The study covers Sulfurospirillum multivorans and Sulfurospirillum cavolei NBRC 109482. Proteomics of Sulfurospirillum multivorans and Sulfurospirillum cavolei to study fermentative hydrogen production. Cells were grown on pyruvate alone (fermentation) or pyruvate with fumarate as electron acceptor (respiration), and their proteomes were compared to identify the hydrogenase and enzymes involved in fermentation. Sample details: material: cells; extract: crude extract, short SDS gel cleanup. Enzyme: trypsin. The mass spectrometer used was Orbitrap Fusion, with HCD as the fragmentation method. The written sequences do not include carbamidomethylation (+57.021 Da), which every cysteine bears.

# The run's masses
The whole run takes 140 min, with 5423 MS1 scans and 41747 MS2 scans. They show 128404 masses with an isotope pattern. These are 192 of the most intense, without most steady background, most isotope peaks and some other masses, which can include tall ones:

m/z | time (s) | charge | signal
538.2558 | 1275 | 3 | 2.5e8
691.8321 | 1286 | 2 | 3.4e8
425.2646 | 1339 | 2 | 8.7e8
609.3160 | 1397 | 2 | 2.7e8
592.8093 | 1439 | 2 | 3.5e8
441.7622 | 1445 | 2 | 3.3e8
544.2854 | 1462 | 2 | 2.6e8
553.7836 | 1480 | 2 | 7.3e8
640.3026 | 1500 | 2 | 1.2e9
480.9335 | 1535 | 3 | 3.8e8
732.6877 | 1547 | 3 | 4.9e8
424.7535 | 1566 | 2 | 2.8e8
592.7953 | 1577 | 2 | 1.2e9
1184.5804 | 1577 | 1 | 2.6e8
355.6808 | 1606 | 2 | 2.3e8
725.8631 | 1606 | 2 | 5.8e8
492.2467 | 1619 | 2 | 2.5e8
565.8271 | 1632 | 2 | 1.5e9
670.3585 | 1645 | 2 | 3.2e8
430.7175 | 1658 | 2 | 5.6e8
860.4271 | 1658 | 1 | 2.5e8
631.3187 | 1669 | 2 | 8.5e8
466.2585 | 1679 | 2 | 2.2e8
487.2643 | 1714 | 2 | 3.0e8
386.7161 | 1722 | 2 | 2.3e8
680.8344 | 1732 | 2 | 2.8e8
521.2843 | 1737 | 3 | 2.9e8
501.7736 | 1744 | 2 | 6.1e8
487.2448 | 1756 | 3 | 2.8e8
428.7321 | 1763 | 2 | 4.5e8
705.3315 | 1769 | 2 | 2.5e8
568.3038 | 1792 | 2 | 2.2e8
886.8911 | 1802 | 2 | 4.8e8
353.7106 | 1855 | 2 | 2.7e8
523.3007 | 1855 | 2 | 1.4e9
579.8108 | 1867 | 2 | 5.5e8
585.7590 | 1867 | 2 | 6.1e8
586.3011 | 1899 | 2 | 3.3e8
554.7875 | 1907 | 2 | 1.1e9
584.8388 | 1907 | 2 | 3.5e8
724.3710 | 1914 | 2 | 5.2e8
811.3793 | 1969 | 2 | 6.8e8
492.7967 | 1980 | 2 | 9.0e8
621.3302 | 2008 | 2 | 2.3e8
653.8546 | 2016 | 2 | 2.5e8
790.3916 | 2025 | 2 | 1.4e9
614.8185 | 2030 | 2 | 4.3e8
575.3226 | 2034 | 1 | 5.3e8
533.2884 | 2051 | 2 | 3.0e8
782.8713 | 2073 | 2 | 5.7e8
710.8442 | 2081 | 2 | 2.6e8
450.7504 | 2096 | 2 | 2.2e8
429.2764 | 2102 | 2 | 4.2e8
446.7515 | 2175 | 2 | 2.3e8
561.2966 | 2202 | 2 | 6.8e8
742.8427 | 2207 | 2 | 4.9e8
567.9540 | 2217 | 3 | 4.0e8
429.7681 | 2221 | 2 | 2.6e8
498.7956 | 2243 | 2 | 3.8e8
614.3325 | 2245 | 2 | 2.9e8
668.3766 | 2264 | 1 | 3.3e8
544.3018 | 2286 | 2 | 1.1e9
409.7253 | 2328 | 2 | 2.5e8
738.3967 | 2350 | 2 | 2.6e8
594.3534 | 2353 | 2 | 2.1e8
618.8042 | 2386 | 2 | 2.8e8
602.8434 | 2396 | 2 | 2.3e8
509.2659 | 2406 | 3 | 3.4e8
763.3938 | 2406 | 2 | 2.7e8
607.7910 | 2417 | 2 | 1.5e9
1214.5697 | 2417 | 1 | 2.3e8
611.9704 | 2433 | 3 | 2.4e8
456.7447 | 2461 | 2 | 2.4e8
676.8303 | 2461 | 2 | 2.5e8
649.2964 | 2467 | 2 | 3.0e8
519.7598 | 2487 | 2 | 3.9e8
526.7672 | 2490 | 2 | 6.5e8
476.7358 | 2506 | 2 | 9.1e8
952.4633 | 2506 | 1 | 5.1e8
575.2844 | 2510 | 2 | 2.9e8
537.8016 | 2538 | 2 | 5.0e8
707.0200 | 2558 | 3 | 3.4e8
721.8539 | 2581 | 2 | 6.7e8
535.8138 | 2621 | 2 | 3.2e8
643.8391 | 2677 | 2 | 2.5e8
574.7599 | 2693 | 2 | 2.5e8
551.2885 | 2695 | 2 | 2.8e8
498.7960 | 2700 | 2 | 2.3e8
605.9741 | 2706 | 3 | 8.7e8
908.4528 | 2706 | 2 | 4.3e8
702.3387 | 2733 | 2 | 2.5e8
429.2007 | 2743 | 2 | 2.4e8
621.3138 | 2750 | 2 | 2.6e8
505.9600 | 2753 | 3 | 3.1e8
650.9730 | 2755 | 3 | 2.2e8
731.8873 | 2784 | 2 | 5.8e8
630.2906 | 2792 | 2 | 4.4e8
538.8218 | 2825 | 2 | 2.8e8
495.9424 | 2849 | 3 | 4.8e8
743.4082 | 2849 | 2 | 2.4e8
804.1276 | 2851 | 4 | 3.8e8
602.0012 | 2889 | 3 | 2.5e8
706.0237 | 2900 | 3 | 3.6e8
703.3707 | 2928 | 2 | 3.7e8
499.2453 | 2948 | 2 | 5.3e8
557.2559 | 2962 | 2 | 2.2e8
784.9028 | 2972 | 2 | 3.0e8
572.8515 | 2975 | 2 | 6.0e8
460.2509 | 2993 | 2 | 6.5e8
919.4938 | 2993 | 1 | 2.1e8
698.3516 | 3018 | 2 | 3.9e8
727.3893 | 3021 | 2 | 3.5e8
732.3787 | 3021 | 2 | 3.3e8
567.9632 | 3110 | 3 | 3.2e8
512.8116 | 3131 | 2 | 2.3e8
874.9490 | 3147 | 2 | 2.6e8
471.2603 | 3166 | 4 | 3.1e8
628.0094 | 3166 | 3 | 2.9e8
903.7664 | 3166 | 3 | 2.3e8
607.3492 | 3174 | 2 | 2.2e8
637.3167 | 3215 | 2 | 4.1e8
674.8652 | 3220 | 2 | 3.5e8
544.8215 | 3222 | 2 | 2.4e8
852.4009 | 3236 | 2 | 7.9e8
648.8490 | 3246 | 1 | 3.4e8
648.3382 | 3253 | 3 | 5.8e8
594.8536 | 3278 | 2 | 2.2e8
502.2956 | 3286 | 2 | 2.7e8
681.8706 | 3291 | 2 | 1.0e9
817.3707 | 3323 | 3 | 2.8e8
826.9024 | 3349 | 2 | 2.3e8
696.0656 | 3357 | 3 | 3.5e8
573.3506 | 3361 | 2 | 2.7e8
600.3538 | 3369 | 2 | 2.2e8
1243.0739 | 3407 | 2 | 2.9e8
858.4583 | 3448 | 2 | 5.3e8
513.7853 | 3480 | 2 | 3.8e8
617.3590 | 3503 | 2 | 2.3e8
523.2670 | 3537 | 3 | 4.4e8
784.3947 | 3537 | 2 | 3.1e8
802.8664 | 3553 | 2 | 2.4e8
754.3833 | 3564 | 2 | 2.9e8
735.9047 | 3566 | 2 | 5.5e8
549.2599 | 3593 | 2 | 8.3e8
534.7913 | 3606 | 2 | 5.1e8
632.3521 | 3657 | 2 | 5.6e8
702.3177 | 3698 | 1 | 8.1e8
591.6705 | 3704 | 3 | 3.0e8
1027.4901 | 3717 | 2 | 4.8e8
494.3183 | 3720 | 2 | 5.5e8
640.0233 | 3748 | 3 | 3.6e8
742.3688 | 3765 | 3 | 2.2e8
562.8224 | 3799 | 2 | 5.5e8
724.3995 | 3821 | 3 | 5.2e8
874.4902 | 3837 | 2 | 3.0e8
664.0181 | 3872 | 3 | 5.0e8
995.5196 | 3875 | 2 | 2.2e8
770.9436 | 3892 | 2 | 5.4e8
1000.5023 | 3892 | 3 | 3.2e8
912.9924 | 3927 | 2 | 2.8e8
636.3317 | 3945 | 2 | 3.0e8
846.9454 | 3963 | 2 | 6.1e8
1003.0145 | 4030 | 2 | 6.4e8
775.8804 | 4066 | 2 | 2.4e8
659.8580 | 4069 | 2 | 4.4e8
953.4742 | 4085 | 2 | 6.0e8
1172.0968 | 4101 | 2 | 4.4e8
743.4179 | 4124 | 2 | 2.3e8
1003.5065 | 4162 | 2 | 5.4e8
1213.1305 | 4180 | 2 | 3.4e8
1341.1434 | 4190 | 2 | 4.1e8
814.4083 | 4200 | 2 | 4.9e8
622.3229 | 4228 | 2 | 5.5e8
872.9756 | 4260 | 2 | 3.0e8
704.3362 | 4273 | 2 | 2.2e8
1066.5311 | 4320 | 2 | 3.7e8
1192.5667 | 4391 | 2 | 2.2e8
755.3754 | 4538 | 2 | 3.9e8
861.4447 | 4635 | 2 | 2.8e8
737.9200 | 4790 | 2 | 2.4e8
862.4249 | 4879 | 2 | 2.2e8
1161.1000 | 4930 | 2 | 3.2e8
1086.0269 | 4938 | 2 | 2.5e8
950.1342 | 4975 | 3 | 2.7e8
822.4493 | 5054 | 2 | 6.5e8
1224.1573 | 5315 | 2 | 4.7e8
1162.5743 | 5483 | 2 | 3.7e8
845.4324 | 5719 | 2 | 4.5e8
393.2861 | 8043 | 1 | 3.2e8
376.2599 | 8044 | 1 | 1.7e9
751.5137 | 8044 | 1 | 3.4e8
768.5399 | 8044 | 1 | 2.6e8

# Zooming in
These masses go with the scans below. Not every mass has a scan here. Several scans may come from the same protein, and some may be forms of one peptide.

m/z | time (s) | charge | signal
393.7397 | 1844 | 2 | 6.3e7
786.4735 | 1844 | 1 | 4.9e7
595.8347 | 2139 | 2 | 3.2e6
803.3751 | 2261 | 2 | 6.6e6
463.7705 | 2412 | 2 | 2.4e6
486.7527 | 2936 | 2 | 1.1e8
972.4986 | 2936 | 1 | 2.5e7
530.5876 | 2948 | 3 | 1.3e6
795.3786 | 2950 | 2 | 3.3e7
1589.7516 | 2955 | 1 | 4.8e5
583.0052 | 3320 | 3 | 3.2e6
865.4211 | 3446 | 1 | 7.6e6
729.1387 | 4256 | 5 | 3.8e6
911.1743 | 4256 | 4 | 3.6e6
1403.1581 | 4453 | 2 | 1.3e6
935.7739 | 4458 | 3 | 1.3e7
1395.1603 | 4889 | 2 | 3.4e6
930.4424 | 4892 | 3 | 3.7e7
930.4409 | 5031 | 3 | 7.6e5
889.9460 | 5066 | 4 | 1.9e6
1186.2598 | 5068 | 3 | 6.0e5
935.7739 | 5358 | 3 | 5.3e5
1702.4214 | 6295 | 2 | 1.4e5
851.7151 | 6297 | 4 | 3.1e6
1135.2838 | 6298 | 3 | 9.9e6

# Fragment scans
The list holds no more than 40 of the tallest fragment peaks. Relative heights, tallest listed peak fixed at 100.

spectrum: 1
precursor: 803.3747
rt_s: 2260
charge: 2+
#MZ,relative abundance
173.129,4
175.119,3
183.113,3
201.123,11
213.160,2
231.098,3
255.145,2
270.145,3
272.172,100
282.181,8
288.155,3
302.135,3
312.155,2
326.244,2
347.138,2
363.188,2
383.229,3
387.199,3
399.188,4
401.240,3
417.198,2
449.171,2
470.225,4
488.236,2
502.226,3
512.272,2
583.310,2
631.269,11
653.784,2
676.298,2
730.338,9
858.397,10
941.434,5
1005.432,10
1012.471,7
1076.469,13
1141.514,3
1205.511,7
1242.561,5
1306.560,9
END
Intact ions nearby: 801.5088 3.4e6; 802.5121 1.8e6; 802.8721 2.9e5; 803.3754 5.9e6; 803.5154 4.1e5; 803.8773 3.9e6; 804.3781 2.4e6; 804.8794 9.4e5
Candidate: ISVTEAM[Oxidation]QVEDDPR, 0.99
Fragment assignments: 173.129 a2+ | 175.119 y1+ | 183.113 b2-H2O+ | 201.123 b2+ | 231.098 internal TE | 255.145 y2-NH3+ | 270.145 internal SVT-H2O | 272.172 y2+ | 282.181 b3-H2O+ | 288.155 internal SVT | 302.135 internal TEA | 347.138 internal AM[Oxidation]Q | 383.229 b4-H2O+ | 387.199 y3+ | 401.240 b4+ | 417.198 internal SVTE | 449.171 internal TEAM[Oxidation] | 502.226 y4+ | 512.272 b5-H2O+ | 583.310 b6-H2O+ | 631.269 y5+ | 653.784 y11++ | 730.338 y6+ | 858.397 y7+ | 941.434 y8-CH4SO+ | 1005.432 y8+ | 1012.471 y9-CH4SO+ | 1076.469 y9+ | 1141.514 y10-CH4SO+ | 1205.511 y10+ | 1242.561 y11-CH4SO+ | 1306.560 y11+

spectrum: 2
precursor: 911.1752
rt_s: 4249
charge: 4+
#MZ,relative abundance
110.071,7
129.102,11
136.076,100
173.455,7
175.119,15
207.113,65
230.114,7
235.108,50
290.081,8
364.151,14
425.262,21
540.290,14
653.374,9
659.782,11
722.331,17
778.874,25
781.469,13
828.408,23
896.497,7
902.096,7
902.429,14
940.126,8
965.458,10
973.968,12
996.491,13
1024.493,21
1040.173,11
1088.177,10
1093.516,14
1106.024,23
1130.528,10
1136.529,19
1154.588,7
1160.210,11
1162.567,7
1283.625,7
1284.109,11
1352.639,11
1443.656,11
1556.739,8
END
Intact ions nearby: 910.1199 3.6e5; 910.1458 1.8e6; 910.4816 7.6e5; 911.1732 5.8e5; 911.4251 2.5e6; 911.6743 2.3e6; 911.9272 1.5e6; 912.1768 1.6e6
Candidate: YAECMGILHNEIYTQYVLCEEEDKIDLHR, 0.99
Fragment assignments: 110.071 immonium H | 136.076 immonium Y | 175.119 y1+ | 207.113 a2+ | 230.114 internal TQ | 235.108 b2+ | 290.081 internal EC | 364.151 b3+ | 425.262 y3+ | 540.290 y4+ | 653.374 y5+ | 659.782 b11++ | 722.331 y11++ | 778.874 y12++ | 781.469 y6+ | 828.408 y13++ | 896.497 y7+ | 902.096 y21+++ | 902.429 y21+++ iso1 | 965.458 y15-NH3++ | 973.968 y15++ | 996.491 y24+++ | 1024.493 y16++ | 1040.173 y25+++ | 1093.516 y26+++ | 1106.024 y17++ | 1136.529 y27+++ | 1154.588 y9+ | 1160.210 y28+++ | 1162.567 y18++ | 1283.625 y10+ | 1284.109 y20++ | 1352.639 y21++ | 1443.656 y11+ | 1556.739 y12+

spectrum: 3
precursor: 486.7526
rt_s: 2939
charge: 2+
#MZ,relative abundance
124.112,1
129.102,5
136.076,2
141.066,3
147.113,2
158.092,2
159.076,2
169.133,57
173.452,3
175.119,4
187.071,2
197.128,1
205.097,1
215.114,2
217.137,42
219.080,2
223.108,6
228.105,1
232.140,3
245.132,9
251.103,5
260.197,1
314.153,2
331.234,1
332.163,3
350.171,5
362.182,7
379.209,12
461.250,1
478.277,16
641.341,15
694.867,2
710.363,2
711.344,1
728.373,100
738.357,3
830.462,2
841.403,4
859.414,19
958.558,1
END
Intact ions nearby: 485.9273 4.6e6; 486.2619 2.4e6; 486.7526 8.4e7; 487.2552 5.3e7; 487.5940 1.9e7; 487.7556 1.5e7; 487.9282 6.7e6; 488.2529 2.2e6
Candidate: LMSYVFGR, 0.99
Fragment assignments: 136.076 immonium Y | 158.092 y1-NH3+ | 175.119 y1+ | 205.097 internal FG | 215.114 y2-NH3+ | 217.137 a2+ | 219.080 internal MS | 223.108 internal SY-CO | 232.140 y2+ | 245.132 b2+ | 251.103 internal SY | 314.153 b3-H2O+ | 332.163 b3+ | 350.171 internal SYV | 362.182 y3-NH3+ | 379.209 y3+ | 461.250 y4-NH3+ | 478.277 y4+ | 641.341 y5+ | 710.363 y6-H2O+ | 711.344 y6-NH3+ | 728.373 y6+ | 841.403 y7-H2O+ | 859.414 y7+

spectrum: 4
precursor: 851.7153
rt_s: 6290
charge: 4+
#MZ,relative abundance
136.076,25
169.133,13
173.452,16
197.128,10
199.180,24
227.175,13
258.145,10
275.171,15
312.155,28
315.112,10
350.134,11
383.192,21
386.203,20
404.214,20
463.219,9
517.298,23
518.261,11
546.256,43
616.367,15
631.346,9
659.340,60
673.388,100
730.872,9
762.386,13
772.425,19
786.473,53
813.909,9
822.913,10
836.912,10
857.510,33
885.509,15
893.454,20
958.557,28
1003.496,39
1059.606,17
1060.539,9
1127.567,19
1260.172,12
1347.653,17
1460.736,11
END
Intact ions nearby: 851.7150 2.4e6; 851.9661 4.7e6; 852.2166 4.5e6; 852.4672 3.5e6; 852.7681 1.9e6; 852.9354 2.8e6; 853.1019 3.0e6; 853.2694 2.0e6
Candidate: IIPVDAYIPGCPPHPASIIYGLTTALGVLEQK, 0.90
Fragment assignments: 136.076 immonium Y | 169.133 internal PV-CO | 197.128 internal PV | 199.180 a2+ | 227.175 b2+ | 258.145 y2-NH3+ | 275.171 y2+ | 312.155 internal PVD | 315.112 internal PGC | 350.134 internal DAY | 383.192 internal PVDA | 386.203 y3-H2O+ | 404.214 y3+ | 463.219 internal DAYI | 517.298 y4+ | 546.256 internal PVDAY | 616.367 y5+ | 659.340 internal PVDAYI | 673.388 y6+ | 772.425 b7+ | 786.473 y7+ | 857.510 y8+ | 885.509 b8+ | 893.454 b17++ | 958.557 y9+ | 1059.606 y10+ | 1260.172 y24++

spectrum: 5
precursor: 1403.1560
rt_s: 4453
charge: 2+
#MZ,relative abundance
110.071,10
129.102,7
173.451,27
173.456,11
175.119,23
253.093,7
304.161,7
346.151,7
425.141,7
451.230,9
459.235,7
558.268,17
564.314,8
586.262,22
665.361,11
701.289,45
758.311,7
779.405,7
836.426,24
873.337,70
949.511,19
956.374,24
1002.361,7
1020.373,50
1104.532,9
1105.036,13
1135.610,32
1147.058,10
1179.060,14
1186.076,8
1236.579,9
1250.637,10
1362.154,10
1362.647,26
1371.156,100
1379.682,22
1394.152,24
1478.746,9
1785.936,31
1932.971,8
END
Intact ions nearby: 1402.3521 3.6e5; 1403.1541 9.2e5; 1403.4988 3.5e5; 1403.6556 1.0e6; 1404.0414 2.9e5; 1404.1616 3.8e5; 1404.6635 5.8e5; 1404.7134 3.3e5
Candidate: VSFDHDGDM[Oxidation]PPLVEDSVLGNTLFER, 0.99
Fragment assignments: 110.071 immonium H | 175.119 y1+ | 253.093 internal DH | 304.161 y2+ | 425.141 internal DHDG | 451.230 y3+ | 558.268 a5+ | 564.314 y4+ | 586.262 b5+ | 665.361 y5+ | 701.289 b6+ | 758.311 b7+ | 779.405 y6+ | 836.426 y7+ | 873.337 b8+ | 949.511 y8+ | 956.374 b9-CH4SO+ | 1002.361 b9-H2O+ | 1020.373 b9+ | 1135.610 y10+ | 1147.058 y21-CH4SO++ | 1179.060 y21++ | 1236.579 y22++ | 1250.637 y11+ | 1362.647 y12-NH3+ | 1371.156 parent-CH4SO++ | 1379.682 y12+ | 1394.152 parent-H2O++ | 1478.746 y13+ | 1785.936 y16+ | 1932.971 y17+

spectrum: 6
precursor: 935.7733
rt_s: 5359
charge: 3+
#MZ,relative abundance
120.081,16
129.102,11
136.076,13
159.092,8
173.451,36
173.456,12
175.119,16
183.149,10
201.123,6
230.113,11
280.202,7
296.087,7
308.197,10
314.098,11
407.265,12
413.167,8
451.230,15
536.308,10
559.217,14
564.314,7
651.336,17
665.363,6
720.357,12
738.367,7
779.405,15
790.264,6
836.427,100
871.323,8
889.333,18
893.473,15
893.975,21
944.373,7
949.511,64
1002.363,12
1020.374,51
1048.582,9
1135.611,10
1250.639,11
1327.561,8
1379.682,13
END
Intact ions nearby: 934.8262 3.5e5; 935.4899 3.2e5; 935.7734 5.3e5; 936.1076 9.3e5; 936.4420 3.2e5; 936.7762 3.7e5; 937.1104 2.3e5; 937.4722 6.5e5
Same neutral mass as scan 5, at another charge, but 15 min later. Shared peaks include that scan's y4+, y5+, y6+, y7+, y8+, y10+, y11+ and y12+.
Candidate: VSFDHDGDM[Oxidation]PPLVEDSVLGNTLFER, 0.70 or VSFDH[Oxidation]DGDMPPLVEDSVLGNTLFER, 0.25
The doubt is over which residue is modified.
Fragment assignments (top candidate): 120.081 immonium F | 175.119 y1+ | 308.197 internal PPL | 407.265 internal PPLV | 451.230 y3+ | 536.308 internal PPLVE | 559.217 b10++ | 564.314 y4+ | 651.336 internal PPLVED | 665.363 y5+ | 779.405 y6+ | 836.427 y7+ | 893.473 y16++ | 893.975 y16++ iso1 | 949.511 y8+ | 1002.363 b9-H2O+ | 1020.374 b9+ | 1048.582 y9+ | 1135.611 y10+ | 1250.639 y11+ | 1327.561 b12+ | 1379.682 y12+

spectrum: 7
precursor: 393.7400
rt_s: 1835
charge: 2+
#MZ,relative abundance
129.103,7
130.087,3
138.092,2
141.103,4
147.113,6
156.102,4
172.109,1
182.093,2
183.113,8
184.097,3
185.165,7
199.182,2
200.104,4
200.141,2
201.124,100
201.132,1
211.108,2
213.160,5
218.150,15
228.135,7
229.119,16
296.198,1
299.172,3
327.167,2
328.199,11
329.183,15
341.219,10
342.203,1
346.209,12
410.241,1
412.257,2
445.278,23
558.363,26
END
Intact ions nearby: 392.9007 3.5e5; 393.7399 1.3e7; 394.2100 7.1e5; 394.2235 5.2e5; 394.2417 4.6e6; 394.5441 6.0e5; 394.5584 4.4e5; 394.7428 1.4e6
Candidate: DLLVQAK, 0.99
Fragment assignments: 129.103 y1-H2O+ | 130.087 y1-NH3+ | 147.113 y1+ | 172.109 internal QA-CO | 185.165 internal LV-CO | 200.104 internal QA | 200.141 y2-H2O+ | 201.124 a2+ | 211.108 b2-H2O+ | 213.160 internal LV | 218.150 y2+ | 228.135 internal VQ | 229.119 b2+ | 299.172 internal VQA | 328.199 y3-H2O+ | 329.183 y3-NH3+ | 341.219 internal LVQ | 342.203 b3+ | 346.209 y3+ | 412.257 internal LVQA | 445.278 y4+ | 558.363 y5+

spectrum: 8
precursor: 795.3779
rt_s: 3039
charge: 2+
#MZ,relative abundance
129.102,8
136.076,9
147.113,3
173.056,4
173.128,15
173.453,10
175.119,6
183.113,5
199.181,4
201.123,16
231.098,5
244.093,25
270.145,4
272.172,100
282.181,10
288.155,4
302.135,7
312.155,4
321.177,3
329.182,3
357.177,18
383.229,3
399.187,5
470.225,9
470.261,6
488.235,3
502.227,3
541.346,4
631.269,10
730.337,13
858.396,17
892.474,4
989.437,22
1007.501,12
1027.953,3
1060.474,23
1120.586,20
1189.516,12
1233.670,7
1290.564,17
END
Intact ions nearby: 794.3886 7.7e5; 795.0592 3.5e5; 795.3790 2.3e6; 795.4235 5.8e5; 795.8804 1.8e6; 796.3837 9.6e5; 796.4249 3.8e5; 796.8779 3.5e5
Against scan 1, the neutral mass is about 15.99 Da lighter. Shared peaks include that scan's b2+, y1+, y2+, y4+, y5+, y6+ and y7+. Shifted by that mass: that scan's y8+ to 989.437, y9+ to 1060.474, y10+ to 1189.516, y11+ to 1290.564.
Candidate: ISVTEAMQVEDDPR, 0.99
Fragment assignments: 173.128 a2+ | 175.119 y1+ | 183.113 b2-H2O+ | 201.123 b2+ | 231.098 internal TE | 270.145 internal SVT-H2O | 272.172 y2+ | 282.181 b3-H2O+ | 288.155 internal SVT | 302.135 internal TEA | 357.177 internal QVE | 383.229 b4-H2O+ | 502.227 y4+ | 631.269 y5+ | 730.337 y6+ | 858.396 y7+ | 989.437 y8+ | 1060.474 y9+ | 1189.516 y10+ | 1290.564 y11+

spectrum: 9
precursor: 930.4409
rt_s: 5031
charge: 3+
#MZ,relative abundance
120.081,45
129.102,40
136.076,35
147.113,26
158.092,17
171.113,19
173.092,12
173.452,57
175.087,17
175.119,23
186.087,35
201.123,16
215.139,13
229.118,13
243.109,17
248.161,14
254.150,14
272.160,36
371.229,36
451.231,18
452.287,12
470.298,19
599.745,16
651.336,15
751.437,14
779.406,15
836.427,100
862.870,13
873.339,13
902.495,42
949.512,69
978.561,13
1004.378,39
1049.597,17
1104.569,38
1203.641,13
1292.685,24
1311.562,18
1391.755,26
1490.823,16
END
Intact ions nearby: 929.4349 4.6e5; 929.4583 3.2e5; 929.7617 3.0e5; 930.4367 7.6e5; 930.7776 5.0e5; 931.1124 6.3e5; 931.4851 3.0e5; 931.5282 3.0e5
Compared with scan 5, this peptide measures about 16.00 Da lighter. Shared peaks include scan 5's b8+, y1+, y3+, y6+, y7+ and y8+. Moved by the same mass: scan 5's b9+ to 1004.378.
Candidate: VSFDHDGDMPPLVEDSVLGNTLFER, 0.90
Fragment assignments: 120.081 immonium F | 158.092 y1-NH3+ | 175.119 y1+ | 451.231 y3+ | 599.745 b11++ | 651.336 internal PPLVED | 779.406 y6+ | 836.427 y7+ | 873.339 b8+ | 949.512 y8+ | 1004.378 b9+ | 1311.562 b12+

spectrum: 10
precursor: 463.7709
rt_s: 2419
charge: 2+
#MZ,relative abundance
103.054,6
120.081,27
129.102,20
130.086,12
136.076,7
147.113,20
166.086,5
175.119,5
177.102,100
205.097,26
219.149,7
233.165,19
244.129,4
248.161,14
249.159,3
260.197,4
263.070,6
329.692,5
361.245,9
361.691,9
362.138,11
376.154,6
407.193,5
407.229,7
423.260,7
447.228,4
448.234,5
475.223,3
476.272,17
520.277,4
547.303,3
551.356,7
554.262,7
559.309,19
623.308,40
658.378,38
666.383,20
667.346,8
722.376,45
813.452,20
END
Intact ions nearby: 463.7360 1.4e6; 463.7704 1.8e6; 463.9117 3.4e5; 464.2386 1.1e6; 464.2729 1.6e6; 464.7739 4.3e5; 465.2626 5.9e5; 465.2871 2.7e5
Candidate: LFDKYIK, 0.99
Fragment assignments: 120.081 immonium F | 129.102 y1-H2O+ | 130.086 y1-NH3+ | 136.076 immonium Y | 147.113 y1+ | 233.165 a2+ | 244.129 b4-NH3++ | 260.197 y2+ | 407.193 internal DKY | 407.229 y6++ | 423.260 y3+ | 520.277 internal DKYI | 551.356 y4+ | 554.262 internal FDKY | 666.383 y5+ | 667.346 b5+ | 813.452 y6+
Another precursor seems to contribute: GFVM[Oxidation]DLTK (2+, m/z 463.74): 205.097 b2+ | 248.161 y2+ | 361.245 y3+ | 476.272 y4+ | 623.308 y5+ | 722.376 y6+

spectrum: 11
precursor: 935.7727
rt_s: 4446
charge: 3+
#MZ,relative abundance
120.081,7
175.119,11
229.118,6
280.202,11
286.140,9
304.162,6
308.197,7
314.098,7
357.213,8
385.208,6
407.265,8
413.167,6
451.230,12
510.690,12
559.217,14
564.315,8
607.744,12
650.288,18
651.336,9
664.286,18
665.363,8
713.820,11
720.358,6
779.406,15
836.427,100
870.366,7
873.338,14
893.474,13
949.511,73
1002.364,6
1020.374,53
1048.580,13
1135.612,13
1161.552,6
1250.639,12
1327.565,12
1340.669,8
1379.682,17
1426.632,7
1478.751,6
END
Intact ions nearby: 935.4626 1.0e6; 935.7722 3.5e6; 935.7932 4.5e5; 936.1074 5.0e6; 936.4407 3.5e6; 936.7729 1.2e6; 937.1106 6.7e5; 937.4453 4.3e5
The same neutral mass as scan 5, at another charge and at about the same time. Shared peaks include scan 5's y5+, y6+, y7+, y8+, y10+, y11+, y12+ and y13+.
Candidate: VSFDHDGDM[Oxidation]PPLVEDSVLGNTLFER, 0.99
Fragment assignments: 120.081 immonium F | 175.119 y1+ | 229.118 internal VE | 304.162 y2+ | 308.197 internal PPL | 357.213 internal SVLG | 407.265 internal PPLV | 451.230 y3+ | 510.690 b9++ | 559.217 b10++ | 564.315 y4+ | 607.744 b11++ | 651.336 internal PPLVED | 664.286 b12++ | 665.363 y5+ | 713.820 b13++ | 779.406 y6+ | 836.427 y7+ | 870.366 b16-H2O++ | 873.338 b8+ | 893.474 y16++ | 949.511 y8+ | 1002.364 b9-H2O+ | 1020.374 b9+ | 1048.580 y9+ | 1135.612 y10+ | 1250.639 y11+ | 1327.565 b12+ | 1379.682 y12+ | 1426.632 b13+ | 1478.751 y13+

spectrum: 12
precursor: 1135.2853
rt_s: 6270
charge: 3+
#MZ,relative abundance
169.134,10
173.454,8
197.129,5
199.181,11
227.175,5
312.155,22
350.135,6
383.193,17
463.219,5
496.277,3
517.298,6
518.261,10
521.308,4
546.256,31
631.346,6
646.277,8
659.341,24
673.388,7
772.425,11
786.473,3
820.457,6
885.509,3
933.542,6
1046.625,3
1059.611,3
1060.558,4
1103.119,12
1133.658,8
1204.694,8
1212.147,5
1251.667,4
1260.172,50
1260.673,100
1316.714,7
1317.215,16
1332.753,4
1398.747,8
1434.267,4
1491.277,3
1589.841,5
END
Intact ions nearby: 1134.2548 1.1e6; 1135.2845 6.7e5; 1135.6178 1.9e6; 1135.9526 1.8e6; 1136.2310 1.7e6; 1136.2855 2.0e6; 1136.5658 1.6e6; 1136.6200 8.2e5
Same neutral mass as scan 4, in a different charge state and at about the same time. Recurring here: that scan's b2+, b7+, b8+, y4+, y6+, y7+, y10+ and y24++.
Candidate: IIPVDAYIPGCPPHPASIIYGLTTALGVLEQK, 0.90
Fragment assignments: 199.181 a2+ | 227.175 b2+ | 312.155 internal PVD | 350.135 internal DAY | 383.193 internal PVDA | 463.219 internal DAYI | 517.298 y4+ | 546.256 internal PVDAY | 646.277 internal PGCPPH | 659.341 internal PVDAYI | 673.388 y6+ | 772.425 b7+ | 786.473 y7+ | 885.509 b8+ | 1059.611 y10+ | 1103.119 y21++ | 1251.667 y24-NH3++ | 1260.172 y24++ | 1260.673 y24++ iso1 | 1316.714 y25++ | 1317.215 y25++ iso1 | 1491.277 y28++

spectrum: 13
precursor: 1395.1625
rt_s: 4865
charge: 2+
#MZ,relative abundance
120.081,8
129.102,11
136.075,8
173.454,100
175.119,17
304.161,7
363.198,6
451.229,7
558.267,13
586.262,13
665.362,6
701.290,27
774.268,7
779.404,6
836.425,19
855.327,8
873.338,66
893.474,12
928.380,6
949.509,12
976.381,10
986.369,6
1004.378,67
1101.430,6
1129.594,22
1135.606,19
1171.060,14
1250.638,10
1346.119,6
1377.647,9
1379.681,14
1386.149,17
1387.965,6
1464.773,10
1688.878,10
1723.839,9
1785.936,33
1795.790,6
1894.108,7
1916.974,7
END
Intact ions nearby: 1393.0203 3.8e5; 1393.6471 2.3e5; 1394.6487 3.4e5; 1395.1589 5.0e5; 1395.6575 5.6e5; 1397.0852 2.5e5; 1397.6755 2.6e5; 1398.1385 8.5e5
The same neutral mass as scan 9, at another charge, but 3 min earlier. Recurring here: scan 9's b8+, b9+, y1+, y3+, y6+, y7+ and y8+.
Candidate: VSFDHDGDMPPLVEDSVLGNTLFER, 0.99
Fragment assignments: 120.081 immonium F | 175.119 y1+ | 304.161 y2+ | 451.229 y3+ | 558.267 a5+ | 586.262 b5+ | 665.362 y5+ | 701.290 b6+ | 779.404 y6+ | 836.425 y7+ | 855.327 b8-H2O+ | 873.338 b8+ | 893.474 y16++ | 949.509 y8+ | 976.381 a9+ | 986.369 b9-H2O+ | 1004.378 b9+ | 1101.430 b10+ | 1135.606 y10+ | 1171.060 y21++ | 1250.638 y11+ | 1379.681 y12+ | 1386.149 parent-H2O++ | 1688.878 y15+ | 1785.936 y16+ | 1916.974 y17+

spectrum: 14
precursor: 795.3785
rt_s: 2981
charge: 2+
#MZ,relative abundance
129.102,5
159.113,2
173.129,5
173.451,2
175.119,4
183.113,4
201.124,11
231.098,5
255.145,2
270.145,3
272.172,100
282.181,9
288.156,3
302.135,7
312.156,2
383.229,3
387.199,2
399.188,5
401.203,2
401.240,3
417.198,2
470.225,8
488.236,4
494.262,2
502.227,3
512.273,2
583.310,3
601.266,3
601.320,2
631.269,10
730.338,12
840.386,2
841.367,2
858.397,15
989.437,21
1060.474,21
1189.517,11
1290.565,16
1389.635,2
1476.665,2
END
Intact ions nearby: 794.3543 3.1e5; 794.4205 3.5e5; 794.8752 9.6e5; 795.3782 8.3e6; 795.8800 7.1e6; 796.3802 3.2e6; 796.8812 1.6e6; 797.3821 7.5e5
The same precursor as scan 8. The peaks in common include scan 8's y4+, y5+, y6+, y7+, y8+, y9+, y10+ and y11+.
Candidate: ISVTEAMQVEDDPR, 0.99
Fragment assignments: 173.129 a2+ | 175.119 y1+ | 183.113 b2-H2O+ | 201.124 b2+ | 231.098 internal TE | 255.145 y2-NH3+ | 270.145 internal SVT-H2O | 272.172 y2+ | 282.181 b3-H2O+ | 288.156 internal SVT | 302.135 internal TEA | 383.229 b4-H2O+ | 387.199 y3+ | 401.203 internal VTEA | 401.240 b4+ | 417.198 internal SVTE | 502.227 y4+ | 512.273 b5-H2O+ | 583.310 b6-H2O+ | 601.320 b6+ | 631.269 y5+ | 730.338 y6+ | 840.386 y7-H2O+ | 841.367 y7-NH3+ | 858.397 y7+ | 989.437 y8+ | 1060.474 y9+ | 1189.517 y10+ | 1290.565 y11+ | 1389.635 y12+ | 1476.665 y13+

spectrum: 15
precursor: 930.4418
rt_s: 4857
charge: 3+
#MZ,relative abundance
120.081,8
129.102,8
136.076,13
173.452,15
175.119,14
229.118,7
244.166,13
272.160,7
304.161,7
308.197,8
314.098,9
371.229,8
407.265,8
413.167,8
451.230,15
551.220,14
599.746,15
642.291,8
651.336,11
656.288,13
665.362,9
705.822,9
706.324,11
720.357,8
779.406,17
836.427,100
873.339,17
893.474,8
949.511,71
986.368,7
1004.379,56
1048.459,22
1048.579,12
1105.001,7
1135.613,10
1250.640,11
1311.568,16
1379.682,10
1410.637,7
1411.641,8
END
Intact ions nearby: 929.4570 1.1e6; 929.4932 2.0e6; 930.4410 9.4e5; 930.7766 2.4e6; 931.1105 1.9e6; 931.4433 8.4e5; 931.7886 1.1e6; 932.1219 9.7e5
The same precursor as scan 9, but 3 min earlier. Recurring here: that scan's b9+, b11++, b12+, y1+, y3+, y6+, y7+ and y8+.
Candidate: VSFDHDGDMPPLVEDSVLGNTLFER, 0.99
Fragment assignments: 120.081 immonium F | 175.119 y1+ | 229.118 internal VE | 304.161 y2+ | 308.197 internal PPL | 407.265 internal PPLV | 451.230 y3+ | 551.220 b10++ | 599.746 b11++ | 651.336 internal PPLVED | 656.288 b12++ | 665.362 y5+ | 705.822 b13++ | 706.324 b13++ iso1 | 779.406 y6+ | 836.427 y7+ | 873.339 b8+ | 893.474 y16++ | 949.511 y8+ | 986.368 b9-H2O+ | 1004.379 b9+ | 1048.579 y9+ | 1105.001 b21-NH3++ | 1135.613 y10+ | 1250.640 y11+ | 1311.568 b12+ | 1379.682 y12+ | 1410.637 b13+ | 1411.641 b13+ iso1

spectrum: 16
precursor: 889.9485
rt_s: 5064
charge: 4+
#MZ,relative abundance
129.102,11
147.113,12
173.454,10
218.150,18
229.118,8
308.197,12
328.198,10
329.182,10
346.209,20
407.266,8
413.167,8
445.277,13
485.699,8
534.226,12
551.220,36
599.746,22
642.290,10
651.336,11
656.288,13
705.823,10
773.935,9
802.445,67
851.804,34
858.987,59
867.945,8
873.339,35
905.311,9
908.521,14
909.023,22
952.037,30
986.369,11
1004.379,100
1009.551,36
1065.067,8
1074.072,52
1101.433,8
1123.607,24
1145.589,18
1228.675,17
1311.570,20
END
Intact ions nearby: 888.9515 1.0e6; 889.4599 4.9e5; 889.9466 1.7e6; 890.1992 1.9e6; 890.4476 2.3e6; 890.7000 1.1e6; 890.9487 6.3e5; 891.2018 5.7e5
Compared with scan 13, this peptide measures about 767.45 Da heavier. The peaks in common include scan 13's b8+, b9+ and b10+.
Candidate: VSFDHDGDMPPLVEDSVLGNTLFERDLLVQAK, 0.99
Fragment assignments: 129.102 y1-H2O+ | 147.113 y1+ | 218.150 y2+ | 229.118 internal VE | 308.197 internal PPL | 328.198 y3-H2O+ | 329.182 y3-NH3+ | 346.209 y3+ | 407.266 internal PPLV | 445.277 y4+ | 551.220 b10++ | 599.746 b11++ | 651.336 internal PPLVED | 656.288 b12++ | 705.823 b13++ | 773.935 y13++ | 802.445 y14++ | 851.804 y23+++ | 858.987 y15++ | 873.339 b8+ | 908.521 y16++ | 909.023 y16++ iso1 | 952.037 y17++ | 986.369 b9-H2O+ | 1004.379 b9+ | 1009.551 y18++ | 1065.067 y19-H2O++ | 1074.072 y19++ | 1101.433 b10+ | 1123.607 y20++ | 1228.675 y22++ | 1311.570 b12+

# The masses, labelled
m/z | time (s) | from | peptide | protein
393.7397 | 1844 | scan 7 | DLLVQAK | hyfI
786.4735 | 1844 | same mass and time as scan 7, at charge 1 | DLLVQAK | hyfI
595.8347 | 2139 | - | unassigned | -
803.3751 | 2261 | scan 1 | ISVTEAM[Oxidation]QVEDDPR | hyfI
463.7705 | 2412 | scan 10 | LFDKYIK | hyfI
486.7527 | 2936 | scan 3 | LMSYVFGR | hyfI
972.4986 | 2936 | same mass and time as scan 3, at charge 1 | LMSYVFGR | hyfI
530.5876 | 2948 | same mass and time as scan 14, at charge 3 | ISVTEAMQVEDDPR | hyfI
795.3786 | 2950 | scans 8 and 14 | ISVTEAMQVEDDPR | hyfI
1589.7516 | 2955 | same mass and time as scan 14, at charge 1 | ISVTEAMQVEDDPR | hyfI
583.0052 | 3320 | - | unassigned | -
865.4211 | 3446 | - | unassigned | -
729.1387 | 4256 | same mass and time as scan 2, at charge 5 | YAECMGILHNEIYTQYVLCEEEDKIDLHR | hyfI
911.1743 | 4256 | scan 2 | YAECMGILHNEIYTQYVLCEEEDKIDLHR | hyfI
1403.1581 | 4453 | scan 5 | VSFDHDGDM[Oxidation]PPLVEDSVLGNTLFER | hyfI
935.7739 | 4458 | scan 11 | VSFDHDGDM[Oxidation]PPLVEDSVLGNTLFER | hyfI
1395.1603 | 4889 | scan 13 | VSFDHDGDMPPLVEDSVLGNTLFER | hyfI
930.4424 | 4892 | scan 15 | VSFDHDGDMPPLVEDSVLGNTLFER | hyfI
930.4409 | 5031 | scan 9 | VSFDHDGDMPPLVEDSVLGNTLFER | hyfI
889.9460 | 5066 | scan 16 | VSFDHDGDMPPLVEDSVLGNTLFERDLLVQAK | hyfI
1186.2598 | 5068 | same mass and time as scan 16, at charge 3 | VSFDHDGDMPPLVEDSVLGNTLFERDLLVQAK | hyfI
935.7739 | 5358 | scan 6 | VSFDHDGDM[Oxidation]PPLVEDSVLGNTLFER (site uncertain) | hyfI
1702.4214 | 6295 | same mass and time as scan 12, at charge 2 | IIPVDAYIPGCPPHPASIIYGLTTALGVLEQK | hyfI
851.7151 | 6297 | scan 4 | IIPVDAYIPGCPPHPASIIYGLTTALGVLEQK | hyfI
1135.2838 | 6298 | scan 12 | IIPVDAYIPGCPPHPASIIYGLTTALGVLEQK | hyfI

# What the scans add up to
- Scans 1, 2, 3, 4, 5, 6, 7, 8, 9, 10, 11, 12, 13, 14, 15 and 16: 8 peptides of Hydrogenase-4 component I, small subunit (hyfI, A0AA86AN04). These scans cover residues 127-158, 162-193, 195-202, 204-210 and 226-268 of its 274 residues.